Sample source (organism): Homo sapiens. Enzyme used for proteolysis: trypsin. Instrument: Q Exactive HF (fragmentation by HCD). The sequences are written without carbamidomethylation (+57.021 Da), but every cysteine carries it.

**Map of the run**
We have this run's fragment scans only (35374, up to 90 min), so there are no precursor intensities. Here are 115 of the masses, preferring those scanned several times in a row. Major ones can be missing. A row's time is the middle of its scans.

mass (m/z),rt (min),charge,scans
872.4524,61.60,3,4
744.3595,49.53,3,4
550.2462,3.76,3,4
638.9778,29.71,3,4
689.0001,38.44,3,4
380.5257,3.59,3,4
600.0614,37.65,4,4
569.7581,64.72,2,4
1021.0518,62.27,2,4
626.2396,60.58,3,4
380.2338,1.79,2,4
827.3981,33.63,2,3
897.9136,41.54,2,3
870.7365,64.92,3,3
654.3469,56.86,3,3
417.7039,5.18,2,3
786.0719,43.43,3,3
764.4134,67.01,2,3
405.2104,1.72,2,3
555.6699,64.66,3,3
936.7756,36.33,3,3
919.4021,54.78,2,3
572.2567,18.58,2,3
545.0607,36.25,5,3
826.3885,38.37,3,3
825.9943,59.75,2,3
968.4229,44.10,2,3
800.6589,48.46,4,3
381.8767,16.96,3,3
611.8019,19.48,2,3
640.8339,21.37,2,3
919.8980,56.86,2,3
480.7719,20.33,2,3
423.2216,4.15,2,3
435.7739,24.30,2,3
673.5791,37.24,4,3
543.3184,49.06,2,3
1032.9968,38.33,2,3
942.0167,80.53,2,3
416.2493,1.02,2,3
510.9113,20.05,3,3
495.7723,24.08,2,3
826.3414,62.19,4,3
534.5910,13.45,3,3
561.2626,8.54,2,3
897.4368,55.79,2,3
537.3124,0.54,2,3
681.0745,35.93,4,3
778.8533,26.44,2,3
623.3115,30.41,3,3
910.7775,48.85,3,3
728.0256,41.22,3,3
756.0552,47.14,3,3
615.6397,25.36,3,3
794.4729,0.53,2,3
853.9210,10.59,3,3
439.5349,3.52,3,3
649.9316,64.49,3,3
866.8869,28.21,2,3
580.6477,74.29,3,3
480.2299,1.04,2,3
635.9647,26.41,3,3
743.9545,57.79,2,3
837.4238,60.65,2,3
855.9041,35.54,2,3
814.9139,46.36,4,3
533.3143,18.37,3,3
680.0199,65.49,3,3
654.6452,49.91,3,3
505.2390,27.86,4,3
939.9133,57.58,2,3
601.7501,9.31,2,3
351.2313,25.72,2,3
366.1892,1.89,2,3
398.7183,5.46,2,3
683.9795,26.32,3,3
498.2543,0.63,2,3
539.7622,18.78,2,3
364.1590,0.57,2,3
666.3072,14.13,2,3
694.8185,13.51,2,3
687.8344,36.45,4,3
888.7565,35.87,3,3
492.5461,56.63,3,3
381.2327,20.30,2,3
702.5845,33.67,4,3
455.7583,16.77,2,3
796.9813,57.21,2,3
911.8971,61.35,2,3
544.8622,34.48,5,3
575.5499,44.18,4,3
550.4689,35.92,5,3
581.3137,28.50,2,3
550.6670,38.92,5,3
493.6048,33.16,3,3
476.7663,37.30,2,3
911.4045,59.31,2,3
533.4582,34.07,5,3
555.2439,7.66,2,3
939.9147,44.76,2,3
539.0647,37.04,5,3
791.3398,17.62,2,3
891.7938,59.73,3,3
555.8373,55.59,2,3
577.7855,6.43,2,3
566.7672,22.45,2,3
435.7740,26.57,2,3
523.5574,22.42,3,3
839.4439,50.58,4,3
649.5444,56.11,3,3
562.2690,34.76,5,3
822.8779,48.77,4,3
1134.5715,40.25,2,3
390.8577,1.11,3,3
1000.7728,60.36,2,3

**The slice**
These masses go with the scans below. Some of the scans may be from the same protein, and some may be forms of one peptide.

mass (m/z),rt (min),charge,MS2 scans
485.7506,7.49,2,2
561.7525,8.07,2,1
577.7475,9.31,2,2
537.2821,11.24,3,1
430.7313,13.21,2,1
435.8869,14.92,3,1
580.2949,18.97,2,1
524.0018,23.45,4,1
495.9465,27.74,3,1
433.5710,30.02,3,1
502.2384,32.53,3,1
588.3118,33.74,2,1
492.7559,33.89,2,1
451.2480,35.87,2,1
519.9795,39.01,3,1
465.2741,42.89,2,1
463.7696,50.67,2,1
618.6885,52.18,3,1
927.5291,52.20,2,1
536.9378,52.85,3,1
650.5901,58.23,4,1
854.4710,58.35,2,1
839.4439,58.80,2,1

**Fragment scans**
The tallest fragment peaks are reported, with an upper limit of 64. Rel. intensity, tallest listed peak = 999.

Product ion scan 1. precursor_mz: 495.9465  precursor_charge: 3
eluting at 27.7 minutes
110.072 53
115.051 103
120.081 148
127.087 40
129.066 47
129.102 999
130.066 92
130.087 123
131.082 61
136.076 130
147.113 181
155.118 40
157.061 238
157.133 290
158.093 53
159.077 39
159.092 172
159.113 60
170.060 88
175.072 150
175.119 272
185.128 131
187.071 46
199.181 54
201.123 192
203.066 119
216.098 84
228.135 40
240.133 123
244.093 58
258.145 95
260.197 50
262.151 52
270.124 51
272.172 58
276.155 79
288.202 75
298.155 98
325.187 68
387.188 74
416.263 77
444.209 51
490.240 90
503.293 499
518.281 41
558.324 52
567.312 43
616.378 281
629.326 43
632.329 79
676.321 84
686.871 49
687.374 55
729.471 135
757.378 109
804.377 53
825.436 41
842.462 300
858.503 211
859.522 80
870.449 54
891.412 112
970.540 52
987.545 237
Assigned peaks:
- 175.119: y1 +R
- 288.202: y2 +I
- 416.263: y3 +Q
- 503.293: y4 +S
- 616.378: y5 +L
- 729.471: y6 +L
- 858.503: y7 +E
- 987.545: y8 +E
- 558.324: y9++ +K
- 686.871: y12++ +AGE
- 185.128: b2 +LA
- 757.378: b7
- 870.449: b8 +L
- 158.093: y1-NH3
- 157.133: a2
- 842.462: a8
- 387.188: internal EKE
- 444.209: internal GEKE
- 687.374: y12++ iso1
Peptide: LAGEKEELLSQIR (confidence 99%)

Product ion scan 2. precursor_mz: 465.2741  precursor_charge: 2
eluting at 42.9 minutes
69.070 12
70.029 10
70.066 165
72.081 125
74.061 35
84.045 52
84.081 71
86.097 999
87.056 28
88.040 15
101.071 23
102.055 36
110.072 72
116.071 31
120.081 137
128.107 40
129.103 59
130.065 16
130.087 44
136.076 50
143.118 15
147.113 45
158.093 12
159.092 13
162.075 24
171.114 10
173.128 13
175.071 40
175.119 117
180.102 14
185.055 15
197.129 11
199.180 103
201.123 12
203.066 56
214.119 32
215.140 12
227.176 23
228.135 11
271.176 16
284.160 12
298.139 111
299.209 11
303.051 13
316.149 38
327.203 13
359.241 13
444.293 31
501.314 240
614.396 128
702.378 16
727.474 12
Assigned peaks:
- 175.119: y1 +R
- 444.293: y4 +GVL
- 501.314: y5 +G
- 614.396: y6 +L
- 727.474: y7 +L
- 203.066: b2 +DS
- 316.149: b3 +L
- 158.093: y1-NH3
- 271.176: y2-NH3
- 185.055: b2-H2O
- 298.139: b3-H2O
- 88.040: a1
- 175.071: a2
- 143.118: internal LG-CO
- 171.114: internal LG
- 173.128: internal SL-CO
- 199.180: internal LL-CO
- 201.123: internal SL
- 214.119: internal GGV
- 227.176: internal LL
- 228.135: internal LGG
- 327.203: internal LGGV
- 72.081: Imm-V
- 86.097: Imm-L/I
Peptide: DSLLGGVLR (confidence 99%)

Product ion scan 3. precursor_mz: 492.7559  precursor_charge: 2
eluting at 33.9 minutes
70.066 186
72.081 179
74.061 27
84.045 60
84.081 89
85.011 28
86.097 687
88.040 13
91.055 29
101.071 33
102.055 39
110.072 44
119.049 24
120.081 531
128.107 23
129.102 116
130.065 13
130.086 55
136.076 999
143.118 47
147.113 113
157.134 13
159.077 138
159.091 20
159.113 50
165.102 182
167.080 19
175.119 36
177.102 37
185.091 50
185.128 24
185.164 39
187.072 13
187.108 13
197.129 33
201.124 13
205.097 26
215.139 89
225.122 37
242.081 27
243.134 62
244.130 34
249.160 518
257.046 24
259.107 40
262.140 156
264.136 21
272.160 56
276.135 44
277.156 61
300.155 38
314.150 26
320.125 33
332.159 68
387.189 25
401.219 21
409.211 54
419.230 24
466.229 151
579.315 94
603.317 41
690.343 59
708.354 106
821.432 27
Assigned peaks:
- 147.113: y1 +K
- 262.140: y2 +D
- 409.211: y3 +F
- 466.229: y4 +G
- 579.315: y5 +I
- 708.354: y6 +E
- 821.432: y7 +I
- 277.156: b2 +YI
- 129.102: y1-H2O
- 130.086: y1-NH3
- 244.130: y2-H2O
- 690.343: y6-H2O
- 249.160: a2
- 177.102: internal GF-CO
- 205.097: internal GF
- 215.139: internal IE-CO
- 225.122: internal IE-H2O
- 243.134: internal IE
- 300.155: internal EIG
- 320.125: internal GFD
- 84.045: Imm-E-H2O
- 84.081: Imm-K-NH3
- 86.097: Imm-L/I
- 88.040: Imm-D
- 102.055: Imm-E
- 120.081: Imm-F
- 136.076: Imm-Y
Peptide: YIEIGFDK (confidence 99%)

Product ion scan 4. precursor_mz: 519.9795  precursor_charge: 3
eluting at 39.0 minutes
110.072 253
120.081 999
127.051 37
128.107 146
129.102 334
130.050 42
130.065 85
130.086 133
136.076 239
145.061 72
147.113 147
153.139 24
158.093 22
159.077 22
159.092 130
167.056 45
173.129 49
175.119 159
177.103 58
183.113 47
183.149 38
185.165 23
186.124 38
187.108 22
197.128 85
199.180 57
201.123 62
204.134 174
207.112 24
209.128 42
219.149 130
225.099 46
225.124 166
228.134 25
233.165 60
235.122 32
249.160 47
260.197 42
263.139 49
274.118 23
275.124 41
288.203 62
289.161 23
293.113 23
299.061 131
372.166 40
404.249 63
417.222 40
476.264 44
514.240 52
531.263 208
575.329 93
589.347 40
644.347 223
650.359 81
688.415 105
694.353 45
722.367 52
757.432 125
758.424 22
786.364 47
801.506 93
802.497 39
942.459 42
Assigned peaks:
- 175.119: y1 +R
- 289.161: y2 +N
- 417.222: y3 +Q
- 531.263: y4 +N
- 644.347: y5 +L
- 757.432: y6 +I
- 197.128: b2 +VP
- 575.329: b5 +HLQ
- 688.415: b6 +I
- 158.093: y1-NH3
- 514.240: y4-NH3
- 476.264: internal PHLQ
- 589.347: internal PHLQI
- 110.072: Imm-H
Peptide: VPHLQILILNQNR (confidence 99%)

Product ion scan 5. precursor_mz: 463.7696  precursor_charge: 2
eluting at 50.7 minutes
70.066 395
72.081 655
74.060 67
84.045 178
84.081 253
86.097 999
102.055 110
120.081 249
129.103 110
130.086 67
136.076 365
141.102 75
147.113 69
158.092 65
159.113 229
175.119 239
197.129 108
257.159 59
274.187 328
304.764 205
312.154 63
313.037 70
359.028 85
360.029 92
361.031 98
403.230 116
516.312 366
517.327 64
Assigned peaks:
- 175.119: y1 +R
- 274.187: y2 +V
- 403.230: y3 +E
- 516.312: y4 +L
- 312.154: b3 +[-17.0265]-QLS
- 158.092: y1-NH3
- 257.159: y2-NH3
- 84.045: a1
- 197.129: a2
- 72.081: Imm-V
- 86.097: Imm-L/I
- 102.055: Imm-E
Peptide: [-17.0265]-QLSVLEVR (confidence 99%)

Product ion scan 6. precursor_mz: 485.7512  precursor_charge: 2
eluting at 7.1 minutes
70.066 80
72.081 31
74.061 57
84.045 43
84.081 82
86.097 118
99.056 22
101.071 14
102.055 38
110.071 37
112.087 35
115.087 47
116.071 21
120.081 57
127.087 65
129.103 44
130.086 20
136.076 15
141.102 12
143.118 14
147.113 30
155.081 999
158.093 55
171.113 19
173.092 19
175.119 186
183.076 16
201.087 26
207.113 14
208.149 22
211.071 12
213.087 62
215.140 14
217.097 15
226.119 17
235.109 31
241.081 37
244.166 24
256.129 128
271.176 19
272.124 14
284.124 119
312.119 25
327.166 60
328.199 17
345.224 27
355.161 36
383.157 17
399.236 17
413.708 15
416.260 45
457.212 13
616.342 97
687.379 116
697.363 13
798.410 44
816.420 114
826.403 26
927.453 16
Assigned peaks:
- 175.119: y1 +R
- 616.342: y6
- 687.379: y7 +A
- 816.420: y8 +E
- 155.081: b1 +[+26.0157]-Q
- 284.124: b2 +E
- 355.161: b3 +A
- 158.093: y1-NH3
- 271.176: y2-NH3
- 798.410: y8-H2O
- 127.087: a1
- 256.129: a2
- 327.166: a3
- 173.092: internal EA-CO
- 183.076: internal EA-H2O
- 201.087: internal EA
- 272.124: internal EAA
- 84.045: Imm-E-H2O
- 86.097: Imm-L/I
- 101.071: Imm-Q
- 102.055: Imm-E
- 112.087: Imm-R-NH3
Peptide: [+26.0157]-QEAADAALR (confidence 90%)

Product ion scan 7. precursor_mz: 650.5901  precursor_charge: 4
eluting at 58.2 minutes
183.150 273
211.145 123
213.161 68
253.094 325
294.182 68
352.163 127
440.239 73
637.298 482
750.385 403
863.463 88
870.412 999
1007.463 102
Assigned peaks:
- 870.412: y8
- 1007.463: y9 +H
- 253.094: b2 +DH
- 352.163: b3 +V
- 637.298: b6 +GVE
- 750.385: b7 +I
- 863.463: b8 +L
- 183.150: internal PL-CO
- 211.145: internal PL
Peptide: DHVGVEILTPLFGTLHPGFYGSSR (confidence 90%)

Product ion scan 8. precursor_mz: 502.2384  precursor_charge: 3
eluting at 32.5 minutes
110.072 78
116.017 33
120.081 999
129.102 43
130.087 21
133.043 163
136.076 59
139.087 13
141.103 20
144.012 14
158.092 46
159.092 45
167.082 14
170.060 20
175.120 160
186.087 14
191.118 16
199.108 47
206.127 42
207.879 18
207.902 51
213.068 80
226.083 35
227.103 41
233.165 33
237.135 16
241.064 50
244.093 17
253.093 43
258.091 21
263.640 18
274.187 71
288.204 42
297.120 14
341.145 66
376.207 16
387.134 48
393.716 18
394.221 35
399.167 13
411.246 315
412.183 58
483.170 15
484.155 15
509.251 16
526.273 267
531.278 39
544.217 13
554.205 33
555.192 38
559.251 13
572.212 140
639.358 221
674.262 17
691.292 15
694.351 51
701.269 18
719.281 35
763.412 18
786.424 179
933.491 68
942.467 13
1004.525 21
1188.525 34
Assigned peaks:
- 175.120: y1 +R
- 274.187: y2 +V
- 411.246: y3 +H
- 206.127: y3++
- 526.273: y4 +D
- 263.640: y4++
- 639.358: y5 +L
- 786.424: y6 +F
- 393.716: y6++
- 933.491: y7 +F
- 1004.525: y8 +A
- 258.091: b2 +CP
- 387.134: b3 +E
- 572.212: b5 +NA
- 719.281: b6 +F
- 158.092: y1-NH3
- 394.221: y3-NH3
- 509.251: y4-NH3
- 483.170: b4-H2O
- 484.155: b4-NH3
- 554.205: b5-H2O
- 555.192: b5-NH3
- 701.269: b6-H2O
- 133.043: a1
- 544.217: a5
- 186.087: internal NA
- 199.108: internal PE-CO
- 226.083: internal EN-H2O
- 227.103: internal PE
- 237.135: internal HV
- 244.093: internal EN
- 253.093: internal DH
- 341.145: internal PEN
- 412.183: internal PENA
- 559.251: internal PENAF
- 110.072: Imm-H
- 120.081: Imm-F
Peptide: CPENAFFLDHVR (confidence 99%)

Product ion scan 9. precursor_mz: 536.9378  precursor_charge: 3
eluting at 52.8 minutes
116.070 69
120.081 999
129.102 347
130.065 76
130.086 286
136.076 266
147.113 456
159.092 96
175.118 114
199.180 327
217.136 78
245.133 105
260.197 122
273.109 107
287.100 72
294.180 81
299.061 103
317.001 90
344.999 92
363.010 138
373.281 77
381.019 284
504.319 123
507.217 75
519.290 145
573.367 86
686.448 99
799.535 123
Assigned peaks: none
Peptide: unidentified

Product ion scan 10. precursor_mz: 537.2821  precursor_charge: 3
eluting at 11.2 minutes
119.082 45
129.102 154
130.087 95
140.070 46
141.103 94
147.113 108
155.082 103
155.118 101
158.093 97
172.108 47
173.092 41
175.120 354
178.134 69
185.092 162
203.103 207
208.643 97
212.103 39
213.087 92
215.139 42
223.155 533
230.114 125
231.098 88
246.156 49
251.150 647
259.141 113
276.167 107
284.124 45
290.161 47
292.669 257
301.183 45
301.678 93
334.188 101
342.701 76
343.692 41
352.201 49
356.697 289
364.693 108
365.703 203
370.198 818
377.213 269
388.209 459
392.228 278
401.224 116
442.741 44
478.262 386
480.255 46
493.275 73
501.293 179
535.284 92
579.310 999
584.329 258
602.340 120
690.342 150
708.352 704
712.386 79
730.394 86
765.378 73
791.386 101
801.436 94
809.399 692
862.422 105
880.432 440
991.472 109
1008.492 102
Assigned peaks:
- 175.120: y1 +R
- 276.167: y2 +T
- 377.213: y3 +T
- 478.262: y4 +T
- 579.310: y5 +T
- 290.161: y5++
- 708.352: y6 +E
- 809.399: y7 +T
- 880.432: y8 +A
- 1008.492: y9 +Q
- 251.150: b2 +HI
- 388.209: b3 +H
- 501.293: b4 +I
- 602.340: b5 +T
- 301.678: b5++
- 730.394: b6 +Q
- 365.703: b6++
- 801.436: b7 +A
- 401.224: b7++
- 158.093: y1-NH3
- 259.141: y2-NH3
- 690.342: y6-H2O
- 791.386: y7-H2O
- 862.422: y8-H2O
- 991.472: y9-NH3
- 370.198: b3-H2O
- 584.329: b5-H2O
- 292.669: b5-H2O++
- 712.386: b6-H2O
- 356.697: b6-H2O++
- 442.741: b8-H2O++
- 223.155: a2
- 155.082: internal AT-H2O
- 173.092: internal AT
- 185.092: internal TT-H2O
- 203.103: internal TT
- 212.103: internal TQ-H2O
- 213.087: internal TE-H2O
- 215.139: internal IT
- 230.114: internal TQ
- 231.098: internal TE
- 334.188: internal HIT-H2O
- 352.201: internal HIT
- 480.255: internal HITQ
Peptide: HIHITQATETTTTR (confidence 99%)

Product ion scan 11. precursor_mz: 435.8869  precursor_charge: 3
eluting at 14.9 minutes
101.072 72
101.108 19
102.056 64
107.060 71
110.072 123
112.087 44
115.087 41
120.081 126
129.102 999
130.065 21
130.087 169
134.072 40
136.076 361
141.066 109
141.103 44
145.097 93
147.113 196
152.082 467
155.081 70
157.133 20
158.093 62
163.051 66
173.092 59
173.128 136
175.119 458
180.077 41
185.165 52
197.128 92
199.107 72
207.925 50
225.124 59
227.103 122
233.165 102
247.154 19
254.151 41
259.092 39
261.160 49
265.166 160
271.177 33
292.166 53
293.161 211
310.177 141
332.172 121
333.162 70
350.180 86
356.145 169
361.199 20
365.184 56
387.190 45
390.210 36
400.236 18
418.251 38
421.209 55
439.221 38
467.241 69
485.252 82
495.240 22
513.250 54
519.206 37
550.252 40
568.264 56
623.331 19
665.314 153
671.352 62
Assigned peaks:
- 147.113: y1 +K
- 310.177: y2 +Y
- 439.221: y3 +E
- 568.264: y4 +E
- 665.314: y5 +P
- 333.162: y5++
- 180.077: b1 +[+42.0106]-H
- 293.161: b2 +L
- 350.180: b3 +G
- 513.250: b4 +Y
- 129.102: y1-H2O
- 130.087: y1-NH3
- 292.166: y2-H2O
- 421.209: y3-H2O
- 550.252: y4-H2O
- 332.172: b3-H2O
- 495.240: b4-H2O
- 623.331: b5-H2O
- 152.082: a1
- 265.166: a2
- 485.252: a4
- 356.145: internal PEE
- 519.206: internal PEEY
- 101.108: Imm-K
- 102.056: Imm-E
- 110.072: Imm-H
- 136.076: Imm-Y
Peptide: [+42.0106]-HLGYKPEEYK (confidence 85%)

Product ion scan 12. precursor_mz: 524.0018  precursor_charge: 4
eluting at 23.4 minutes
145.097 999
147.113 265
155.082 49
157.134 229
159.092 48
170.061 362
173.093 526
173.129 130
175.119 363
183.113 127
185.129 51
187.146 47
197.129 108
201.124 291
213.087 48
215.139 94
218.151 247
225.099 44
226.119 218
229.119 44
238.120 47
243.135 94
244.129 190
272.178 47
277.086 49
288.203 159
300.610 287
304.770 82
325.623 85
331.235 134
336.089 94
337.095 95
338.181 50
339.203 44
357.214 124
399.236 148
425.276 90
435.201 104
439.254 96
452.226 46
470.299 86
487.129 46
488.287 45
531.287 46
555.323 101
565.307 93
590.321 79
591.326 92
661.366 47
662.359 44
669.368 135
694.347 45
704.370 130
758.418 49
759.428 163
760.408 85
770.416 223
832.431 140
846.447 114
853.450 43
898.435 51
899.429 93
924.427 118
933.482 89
Assigned peaks:
- 147.113: y1 +K
- 218.151: y2 +A
- 331.235: y3 +L
- 555.323: y5 +SH
- 669.368: y6 +N
- 770.416: y7 +T
- 173.093: b2 +TA
- 201.124: y2-NH3
- 853.450: y8-CH4SO
- 899.429: y8-H2O
- 155.082: b2-H2O
- 145.097: a2
- 338.181: internal SHL
- 357.214: internal LDK
- 452.226: internal NSHL
- 470.299: internal LDKI
Peptide: TALDKIEEM[+15.9949]EM[+15.9949]TNSHLAK (confidence 90%)

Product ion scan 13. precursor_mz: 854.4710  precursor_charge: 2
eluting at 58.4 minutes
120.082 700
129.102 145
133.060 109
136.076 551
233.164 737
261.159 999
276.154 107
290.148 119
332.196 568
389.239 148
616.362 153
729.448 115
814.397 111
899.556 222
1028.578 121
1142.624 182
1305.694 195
Assigned peaks:
- 276.154: y2 +EK
- 389.239: y3 +L
- 616.362: y5 +NL
- 729.448: y6 +I
- 899.556: y8 +GI
- 1028.578: y9 +E
- 1142.624: y10 +N
- 1305.694: y11 +Y
- 261.159: b2 +LF
- 332.196: b3 +A
- 129.102: y1-H2O
- 233.164: a2
- 290.148: internal FAA
- 120.082: Imm-F
- 136.076: Imm-Y
Peptide: LFAAYNEGIINLLEK (confidence 99%)

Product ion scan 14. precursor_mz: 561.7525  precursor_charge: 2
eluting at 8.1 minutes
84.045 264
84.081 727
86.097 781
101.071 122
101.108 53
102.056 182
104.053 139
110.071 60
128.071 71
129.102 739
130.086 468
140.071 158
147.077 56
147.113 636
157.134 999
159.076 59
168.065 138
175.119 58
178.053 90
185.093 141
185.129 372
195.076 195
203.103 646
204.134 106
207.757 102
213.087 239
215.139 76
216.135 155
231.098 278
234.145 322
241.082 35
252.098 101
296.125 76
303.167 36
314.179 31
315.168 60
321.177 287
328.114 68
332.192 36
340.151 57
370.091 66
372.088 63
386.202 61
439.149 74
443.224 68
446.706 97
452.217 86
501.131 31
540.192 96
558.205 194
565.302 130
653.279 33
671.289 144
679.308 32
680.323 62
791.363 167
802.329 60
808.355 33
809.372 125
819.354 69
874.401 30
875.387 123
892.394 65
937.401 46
Assigned peaks: none
Peptide: no reliable match

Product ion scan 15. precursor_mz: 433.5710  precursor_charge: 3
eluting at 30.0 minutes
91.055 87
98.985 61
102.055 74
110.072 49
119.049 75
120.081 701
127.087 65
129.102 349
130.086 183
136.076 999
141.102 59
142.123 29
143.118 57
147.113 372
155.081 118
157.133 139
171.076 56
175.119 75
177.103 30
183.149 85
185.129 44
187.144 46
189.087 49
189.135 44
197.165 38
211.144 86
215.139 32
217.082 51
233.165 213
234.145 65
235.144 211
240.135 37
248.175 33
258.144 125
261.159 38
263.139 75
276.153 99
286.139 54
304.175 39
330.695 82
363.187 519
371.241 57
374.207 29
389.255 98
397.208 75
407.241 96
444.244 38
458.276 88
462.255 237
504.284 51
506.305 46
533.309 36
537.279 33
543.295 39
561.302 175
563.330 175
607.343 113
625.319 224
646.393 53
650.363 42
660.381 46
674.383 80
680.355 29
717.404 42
Assigned peaks:
- 147.113: y1 +K
- 276.153: y2 +E
- 363.187: y3 +S
- 462.255: y4 +V
- 625.319: y5 +Y
- 389.255: b3 +KFL
- 504.284: b4 +D
- 561.302: b5 +G
- 674.383: b6 +I
- 129.102: y1-H2O
- 130.086: y1-NH3
- 258.144: y2-H2O
- 444.244: y4-H2O
- 371.241: b3-H2O
- 543.295: b5-H2O
- 248.175: a2
- 533.309: a5
- 646.393: a6
- 189.087: internal SE-CO
- 217.082: internal SE
- 233.165: internal FL-CO
- 235.144: internal YV-CO
- 261.159: internal FL
- 263.139: internal YV
- 286.139: internal LDG
- 102.055: Imm-E
- 120.081: Imm-F
- 136.076: Imm-Y
Peptide: KFLDGIYVSEK (confidence 99%)

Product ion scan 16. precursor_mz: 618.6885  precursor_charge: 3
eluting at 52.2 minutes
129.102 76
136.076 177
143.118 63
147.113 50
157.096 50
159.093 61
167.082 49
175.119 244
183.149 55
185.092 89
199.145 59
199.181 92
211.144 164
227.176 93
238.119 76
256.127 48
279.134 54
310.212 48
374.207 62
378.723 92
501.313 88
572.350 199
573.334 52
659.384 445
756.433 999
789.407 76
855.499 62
Assigned peaks:
- 175.119: y1 +R
- 501.313: y5
- 572.350: y6 +A
- 659.384: y7 +S
- 756.433: y8 +P
- 378.723: y8++
- 855.499: y9 +V
- 227.176: b2 +IL
- 573.334: b5 +FAQ
- 789.407: b7 +SE
- 199.181: a2
- 157.096: internal PS-CO
- 167.082: internal PS-H2O
- 183.149: internal PL-CO
- 185.092: internal PS
- 211.144: internal PL
- 238.119: internal PSA-H2O
- 256.127: internal PSA
- 310.212: internal PLV
Peptide: ILFAQSEPLVPSAAALAR (confidence 99%)

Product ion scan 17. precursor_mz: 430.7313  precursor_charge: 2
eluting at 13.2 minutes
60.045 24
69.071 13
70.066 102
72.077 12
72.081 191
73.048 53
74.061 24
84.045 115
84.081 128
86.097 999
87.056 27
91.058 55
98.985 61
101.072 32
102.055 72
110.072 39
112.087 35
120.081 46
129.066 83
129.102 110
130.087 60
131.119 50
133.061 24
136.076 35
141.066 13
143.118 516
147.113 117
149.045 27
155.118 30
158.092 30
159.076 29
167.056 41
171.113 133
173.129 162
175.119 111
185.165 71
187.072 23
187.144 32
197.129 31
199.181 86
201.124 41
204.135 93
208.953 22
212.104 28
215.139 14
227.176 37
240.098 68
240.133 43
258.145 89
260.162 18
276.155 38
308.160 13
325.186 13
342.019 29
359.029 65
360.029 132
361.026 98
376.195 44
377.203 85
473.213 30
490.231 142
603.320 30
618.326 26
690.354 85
Assigned peaks:
- 175.119: y1 +R
- 376.195: y3 +SN
- 603.320: y5 +LN
- 690.354: y6 +S
- 171.113: b2 +GL
- 258.145: b3 +S
- 158.092: y1-NH3
- 473.213: y4-NH3
- 240.133: b3-H2O
- 143.118: a2
- 173.129: internal LS-CO
- 201.124: internal LS
- 60.045: Imm-S
- 86.097: Imm-L/I
- 87.056: Imm-N
- 112.087: Imm-R-NH3
Peptide: GLSLNSNR (confidence 95%)

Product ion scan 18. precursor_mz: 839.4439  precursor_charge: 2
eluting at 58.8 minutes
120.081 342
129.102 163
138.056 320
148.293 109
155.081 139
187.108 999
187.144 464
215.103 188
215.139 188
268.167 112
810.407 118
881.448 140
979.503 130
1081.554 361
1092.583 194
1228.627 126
Assigned peaks:
- 810.407: y7
- 881.448: y8 +A
- 1081.554: y10 +SL
- 1228.627: y11 +F
- 215.139: b2 +TL
- 187.144: a2
- 120.081: Imm-F
Peptide: TLSFFSLAANSLYSR as its M+1 isotope (confidence 90%)

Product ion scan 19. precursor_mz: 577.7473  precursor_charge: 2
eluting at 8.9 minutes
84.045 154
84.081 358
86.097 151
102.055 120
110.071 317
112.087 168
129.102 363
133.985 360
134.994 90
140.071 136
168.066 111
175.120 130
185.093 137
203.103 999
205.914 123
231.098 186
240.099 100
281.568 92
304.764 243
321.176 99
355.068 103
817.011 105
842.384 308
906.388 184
Assigned peaks: none
Peptide: none found

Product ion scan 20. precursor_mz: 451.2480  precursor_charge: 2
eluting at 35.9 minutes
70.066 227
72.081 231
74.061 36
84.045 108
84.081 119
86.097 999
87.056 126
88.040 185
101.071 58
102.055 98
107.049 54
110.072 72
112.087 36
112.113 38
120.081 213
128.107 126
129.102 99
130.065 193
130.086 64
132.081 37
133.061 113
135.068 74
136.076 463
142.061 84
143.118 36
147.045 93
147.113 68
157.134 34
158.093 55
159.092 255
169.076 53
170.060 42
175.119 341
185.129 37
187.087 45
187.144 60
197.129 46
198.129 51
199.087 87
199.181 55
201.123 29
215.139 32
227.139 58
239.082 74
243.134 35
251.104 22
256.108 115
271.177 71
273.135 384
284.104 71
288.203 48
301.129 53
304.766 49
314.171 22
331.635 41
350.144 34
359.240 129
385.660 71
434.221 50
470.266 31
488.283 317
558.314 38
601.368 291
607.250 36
Assigned peaks:
- 175.119: y1 +R
- 288.203: y2 +L
- 359.240: y3 +A
- 488.283: y4 +E
- 601.368: y5 +I
- 301.129: b2 +NW
- 158.093: y1-NH3
- 271.177: y2-NH3
- 284.104: b2-NH3
- 87.056: a1
- 273.135: a2
- 157.134: internal AL-CO
- 185.129: internal AL
- 215.139: internal IE-CO
- 243.134: internal IE
- 314.171: internal IEA
- 84.045: Imm-E-H2O
- 86.097: Imm-L/I
- 102.055: Imm-E
- 112.087: Imm-R-NH3
- 159.092: Imm-W
Peptide: NWIEALR (confidence 99%)

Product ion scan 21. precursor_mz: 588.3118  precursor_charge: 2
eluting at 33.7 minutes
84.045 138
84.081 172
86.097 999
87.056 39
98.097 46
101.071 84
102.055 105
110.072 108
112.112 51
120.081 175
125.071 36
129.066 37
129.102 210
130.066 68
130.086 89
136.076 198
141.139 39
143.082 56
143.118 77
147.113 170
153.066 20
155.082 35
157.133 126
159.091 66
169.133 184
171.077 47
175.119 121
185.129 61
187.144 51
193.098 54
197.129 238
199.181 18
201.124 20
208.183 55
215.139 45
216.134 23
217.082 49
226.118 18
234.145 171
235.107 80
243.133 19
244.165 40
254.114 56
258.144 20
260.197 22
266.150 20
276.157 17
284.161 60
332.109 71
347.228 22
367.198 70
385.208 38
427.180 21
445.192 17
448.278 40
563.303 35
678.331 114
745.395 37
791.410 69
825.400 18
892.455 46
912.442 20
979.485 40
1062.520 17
Assigned peaks:
- 147.113: y1 +K
- 234.145: y2 +S
- 347.228: y3 +I
- 448.278: y4 +T
- 563.303: y5 +D
- 678.331: y6 +D
- 791.410: y7 +I
- 892.455: y8 +T
- 979.485: y9 +S
- 197.129: b2 +[+26.0157]-IG
- 284.161: b3 +S
- 385.208: b4 +T
- 129.102: y1-H2O
- 130.086: y1-NH3
- 216.134: y2-H2O
- 266.150: b3-H2O
- 367.198: b4-H2O
- 112.112: a1
- 169.133: a2
- 187.144: internal TI-CO
- 201.124: internal IS
- 215.139: internal TI
- 217.082: internal DT
- 332.109: internal DDT
- 445.192: internal TIDD
- 84.081: Imm-K-NH3
- 86.097: Imm-L/I
Peptide: [+26.0157]-IGSTIDDTISK (confidence 85%)

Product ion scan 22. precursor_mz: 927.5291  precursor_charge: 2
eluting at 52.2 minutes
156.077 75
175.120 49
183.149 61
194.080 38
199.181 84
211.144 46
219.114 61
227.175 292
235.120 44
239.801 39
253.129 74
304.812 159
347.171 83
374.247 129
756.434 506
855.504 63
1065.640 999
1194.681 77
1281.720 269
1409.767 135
Same neutral mass as scan 16, in a different charge state and at about the same time. Recurring here: scan 16's b2, y1, y8 and y9.
Assigned peaks:
- 175.120: y1 +R
- 756.434: y8
- 855.504: y9 +V
- 1065.640: y11 +PL
- 1194.681: y12 +E
- 1281.720: y13 +S
- 1409.767: y14 +Q
- 227.175: b2 +IL
- 374.247: b3 +F
- 199.181: a2
- 183.149: internal PL-CO
- 211.144: internal PL
- 219.114: internal FA
- 347.171: internal FAQ
Peptide: ILFAQSEPLVPSAAALAR (confidence 99%)

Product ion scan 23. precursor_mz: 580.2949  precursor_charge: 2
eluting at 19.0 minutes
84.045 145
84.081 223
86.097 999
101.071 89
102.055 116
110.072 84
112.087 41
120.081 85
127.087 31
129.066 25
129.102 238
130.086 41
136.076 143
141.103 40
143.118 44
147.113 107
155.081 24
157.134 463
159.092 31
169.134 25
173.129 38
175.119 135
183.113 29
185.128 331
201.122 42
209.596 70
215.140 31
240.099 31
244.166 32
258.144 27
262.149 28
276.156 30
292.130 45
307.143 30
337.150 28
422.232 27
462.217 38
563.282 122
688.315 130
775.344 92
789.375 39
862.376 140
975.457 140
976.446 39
Assigned peaks:
- 147.113: y1 +K
- 276.156: y2 +E
- 462.217: y4 +GE
- 688.315: y6 +PE
- 775.344: y7 +S
- 862.376: y8 +S
- 975.457: y9 +L
- 185.128: b2 +AL
- 129.102: y1-H2O
- 130.086: y1-NH3
- 258.144: y2-H2O
- 157.134: a2
- 173.129: internal LS-CO
- 183.113: internal LS-H2O
- 201.122: internal LS
- 84.045: Imm-E-H2O
- 84.081: Imm-K-NH3
- 86.097: Imm-L/I
- 102.055: Imm-E
Peptide: ALLSSPEGEEK (confidence 99%)

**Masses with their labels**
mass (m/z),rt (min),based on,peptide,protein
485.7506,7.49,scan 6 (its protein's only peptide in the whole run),[+26.0157]-QEAADAALR,ADAR (rests on one peptide)
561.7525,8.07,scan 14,no label,-
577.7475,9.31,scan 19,no label,-
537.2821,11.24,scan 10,HIHITQATETTTTR,CLINT1
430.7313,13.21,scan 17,GLSLNSNR,TLR5
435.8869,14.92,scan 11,[+42.0106]-HLGYKPEEYK,MYO1C
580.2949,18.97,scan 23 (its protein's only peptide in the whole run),ALLSSPEGEEK,MYCBP2 (rests on one peptide)
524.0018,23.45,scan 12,TALDKIEEM[+15.9949]EM[+15.9949]TNSHLAK,LRRFIP2
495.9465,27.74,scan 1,LAGEKEELLSQIR,LRRFIP2
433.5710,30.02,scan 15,KFLDGIYVSEK,RPL9
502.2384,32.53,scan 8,CPENAFFLDHVR,MYO1C
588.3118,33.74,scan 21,[+26.0157]-IGSTIDDTISK,CLINT1
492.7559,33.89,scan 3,YIEIGFDK,MYO5A
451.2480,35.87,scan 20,NWIEALR,TRIOBP
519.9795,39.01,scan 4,VPHLQILILNQNR,TLR5
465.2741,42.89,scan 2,DSLLGGVLR,DOCK8
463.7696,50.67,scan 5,[-17.0265]-QLSVLEVR,ABO
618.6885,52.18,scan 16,ILFAQSEPLVPSAAALAR,FAM83H
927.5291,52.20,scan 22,ILFAQSEPLVPSAAALAR,FAM83H
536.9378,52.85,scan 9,no label,-
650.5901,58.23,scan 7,DHVGVEILTPLFGTLHPGFYGSSR,ABO
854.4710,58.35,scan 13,LFAAYNEGIINLLEK,PICALM
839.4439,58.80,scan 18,TLSFFSLAANSLYSR as its M+1 isotope,TLR5

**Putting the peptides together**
- Scans 1 and 12: 2 peptides of Leucine-rich repeat flightless-interacting protein 2 (LRRFIP2, Q9Y608). These scans cover residues 573-585 and 688-705 of its 721 residues.
- Scans 4, 17 and 18: 3 peptides of Toll-like receptor 5 (TLR5, O60602). These scans cover residues 197-211, 447-459 and 530-537 of its 858 residues.
- Scans 5 and 7: 2 peptides of Histo-blood group ABO system transferase (ABO, P16442). These scans cover residues 169-176 and 218-241 of its 354 residues.
- Scans 8 and 11: 2 peptides of Unconventional myosin-Ic (MYO1C, O00159). These scans cover residues 700-709 and 802-813 of its 1063 residues.
- Scans 10 and 21: 2 peptides of Clathrin interactor 1 (CLINT1, Q14677). These scans cover residues 208-218 and 261-274 of its 625 residues.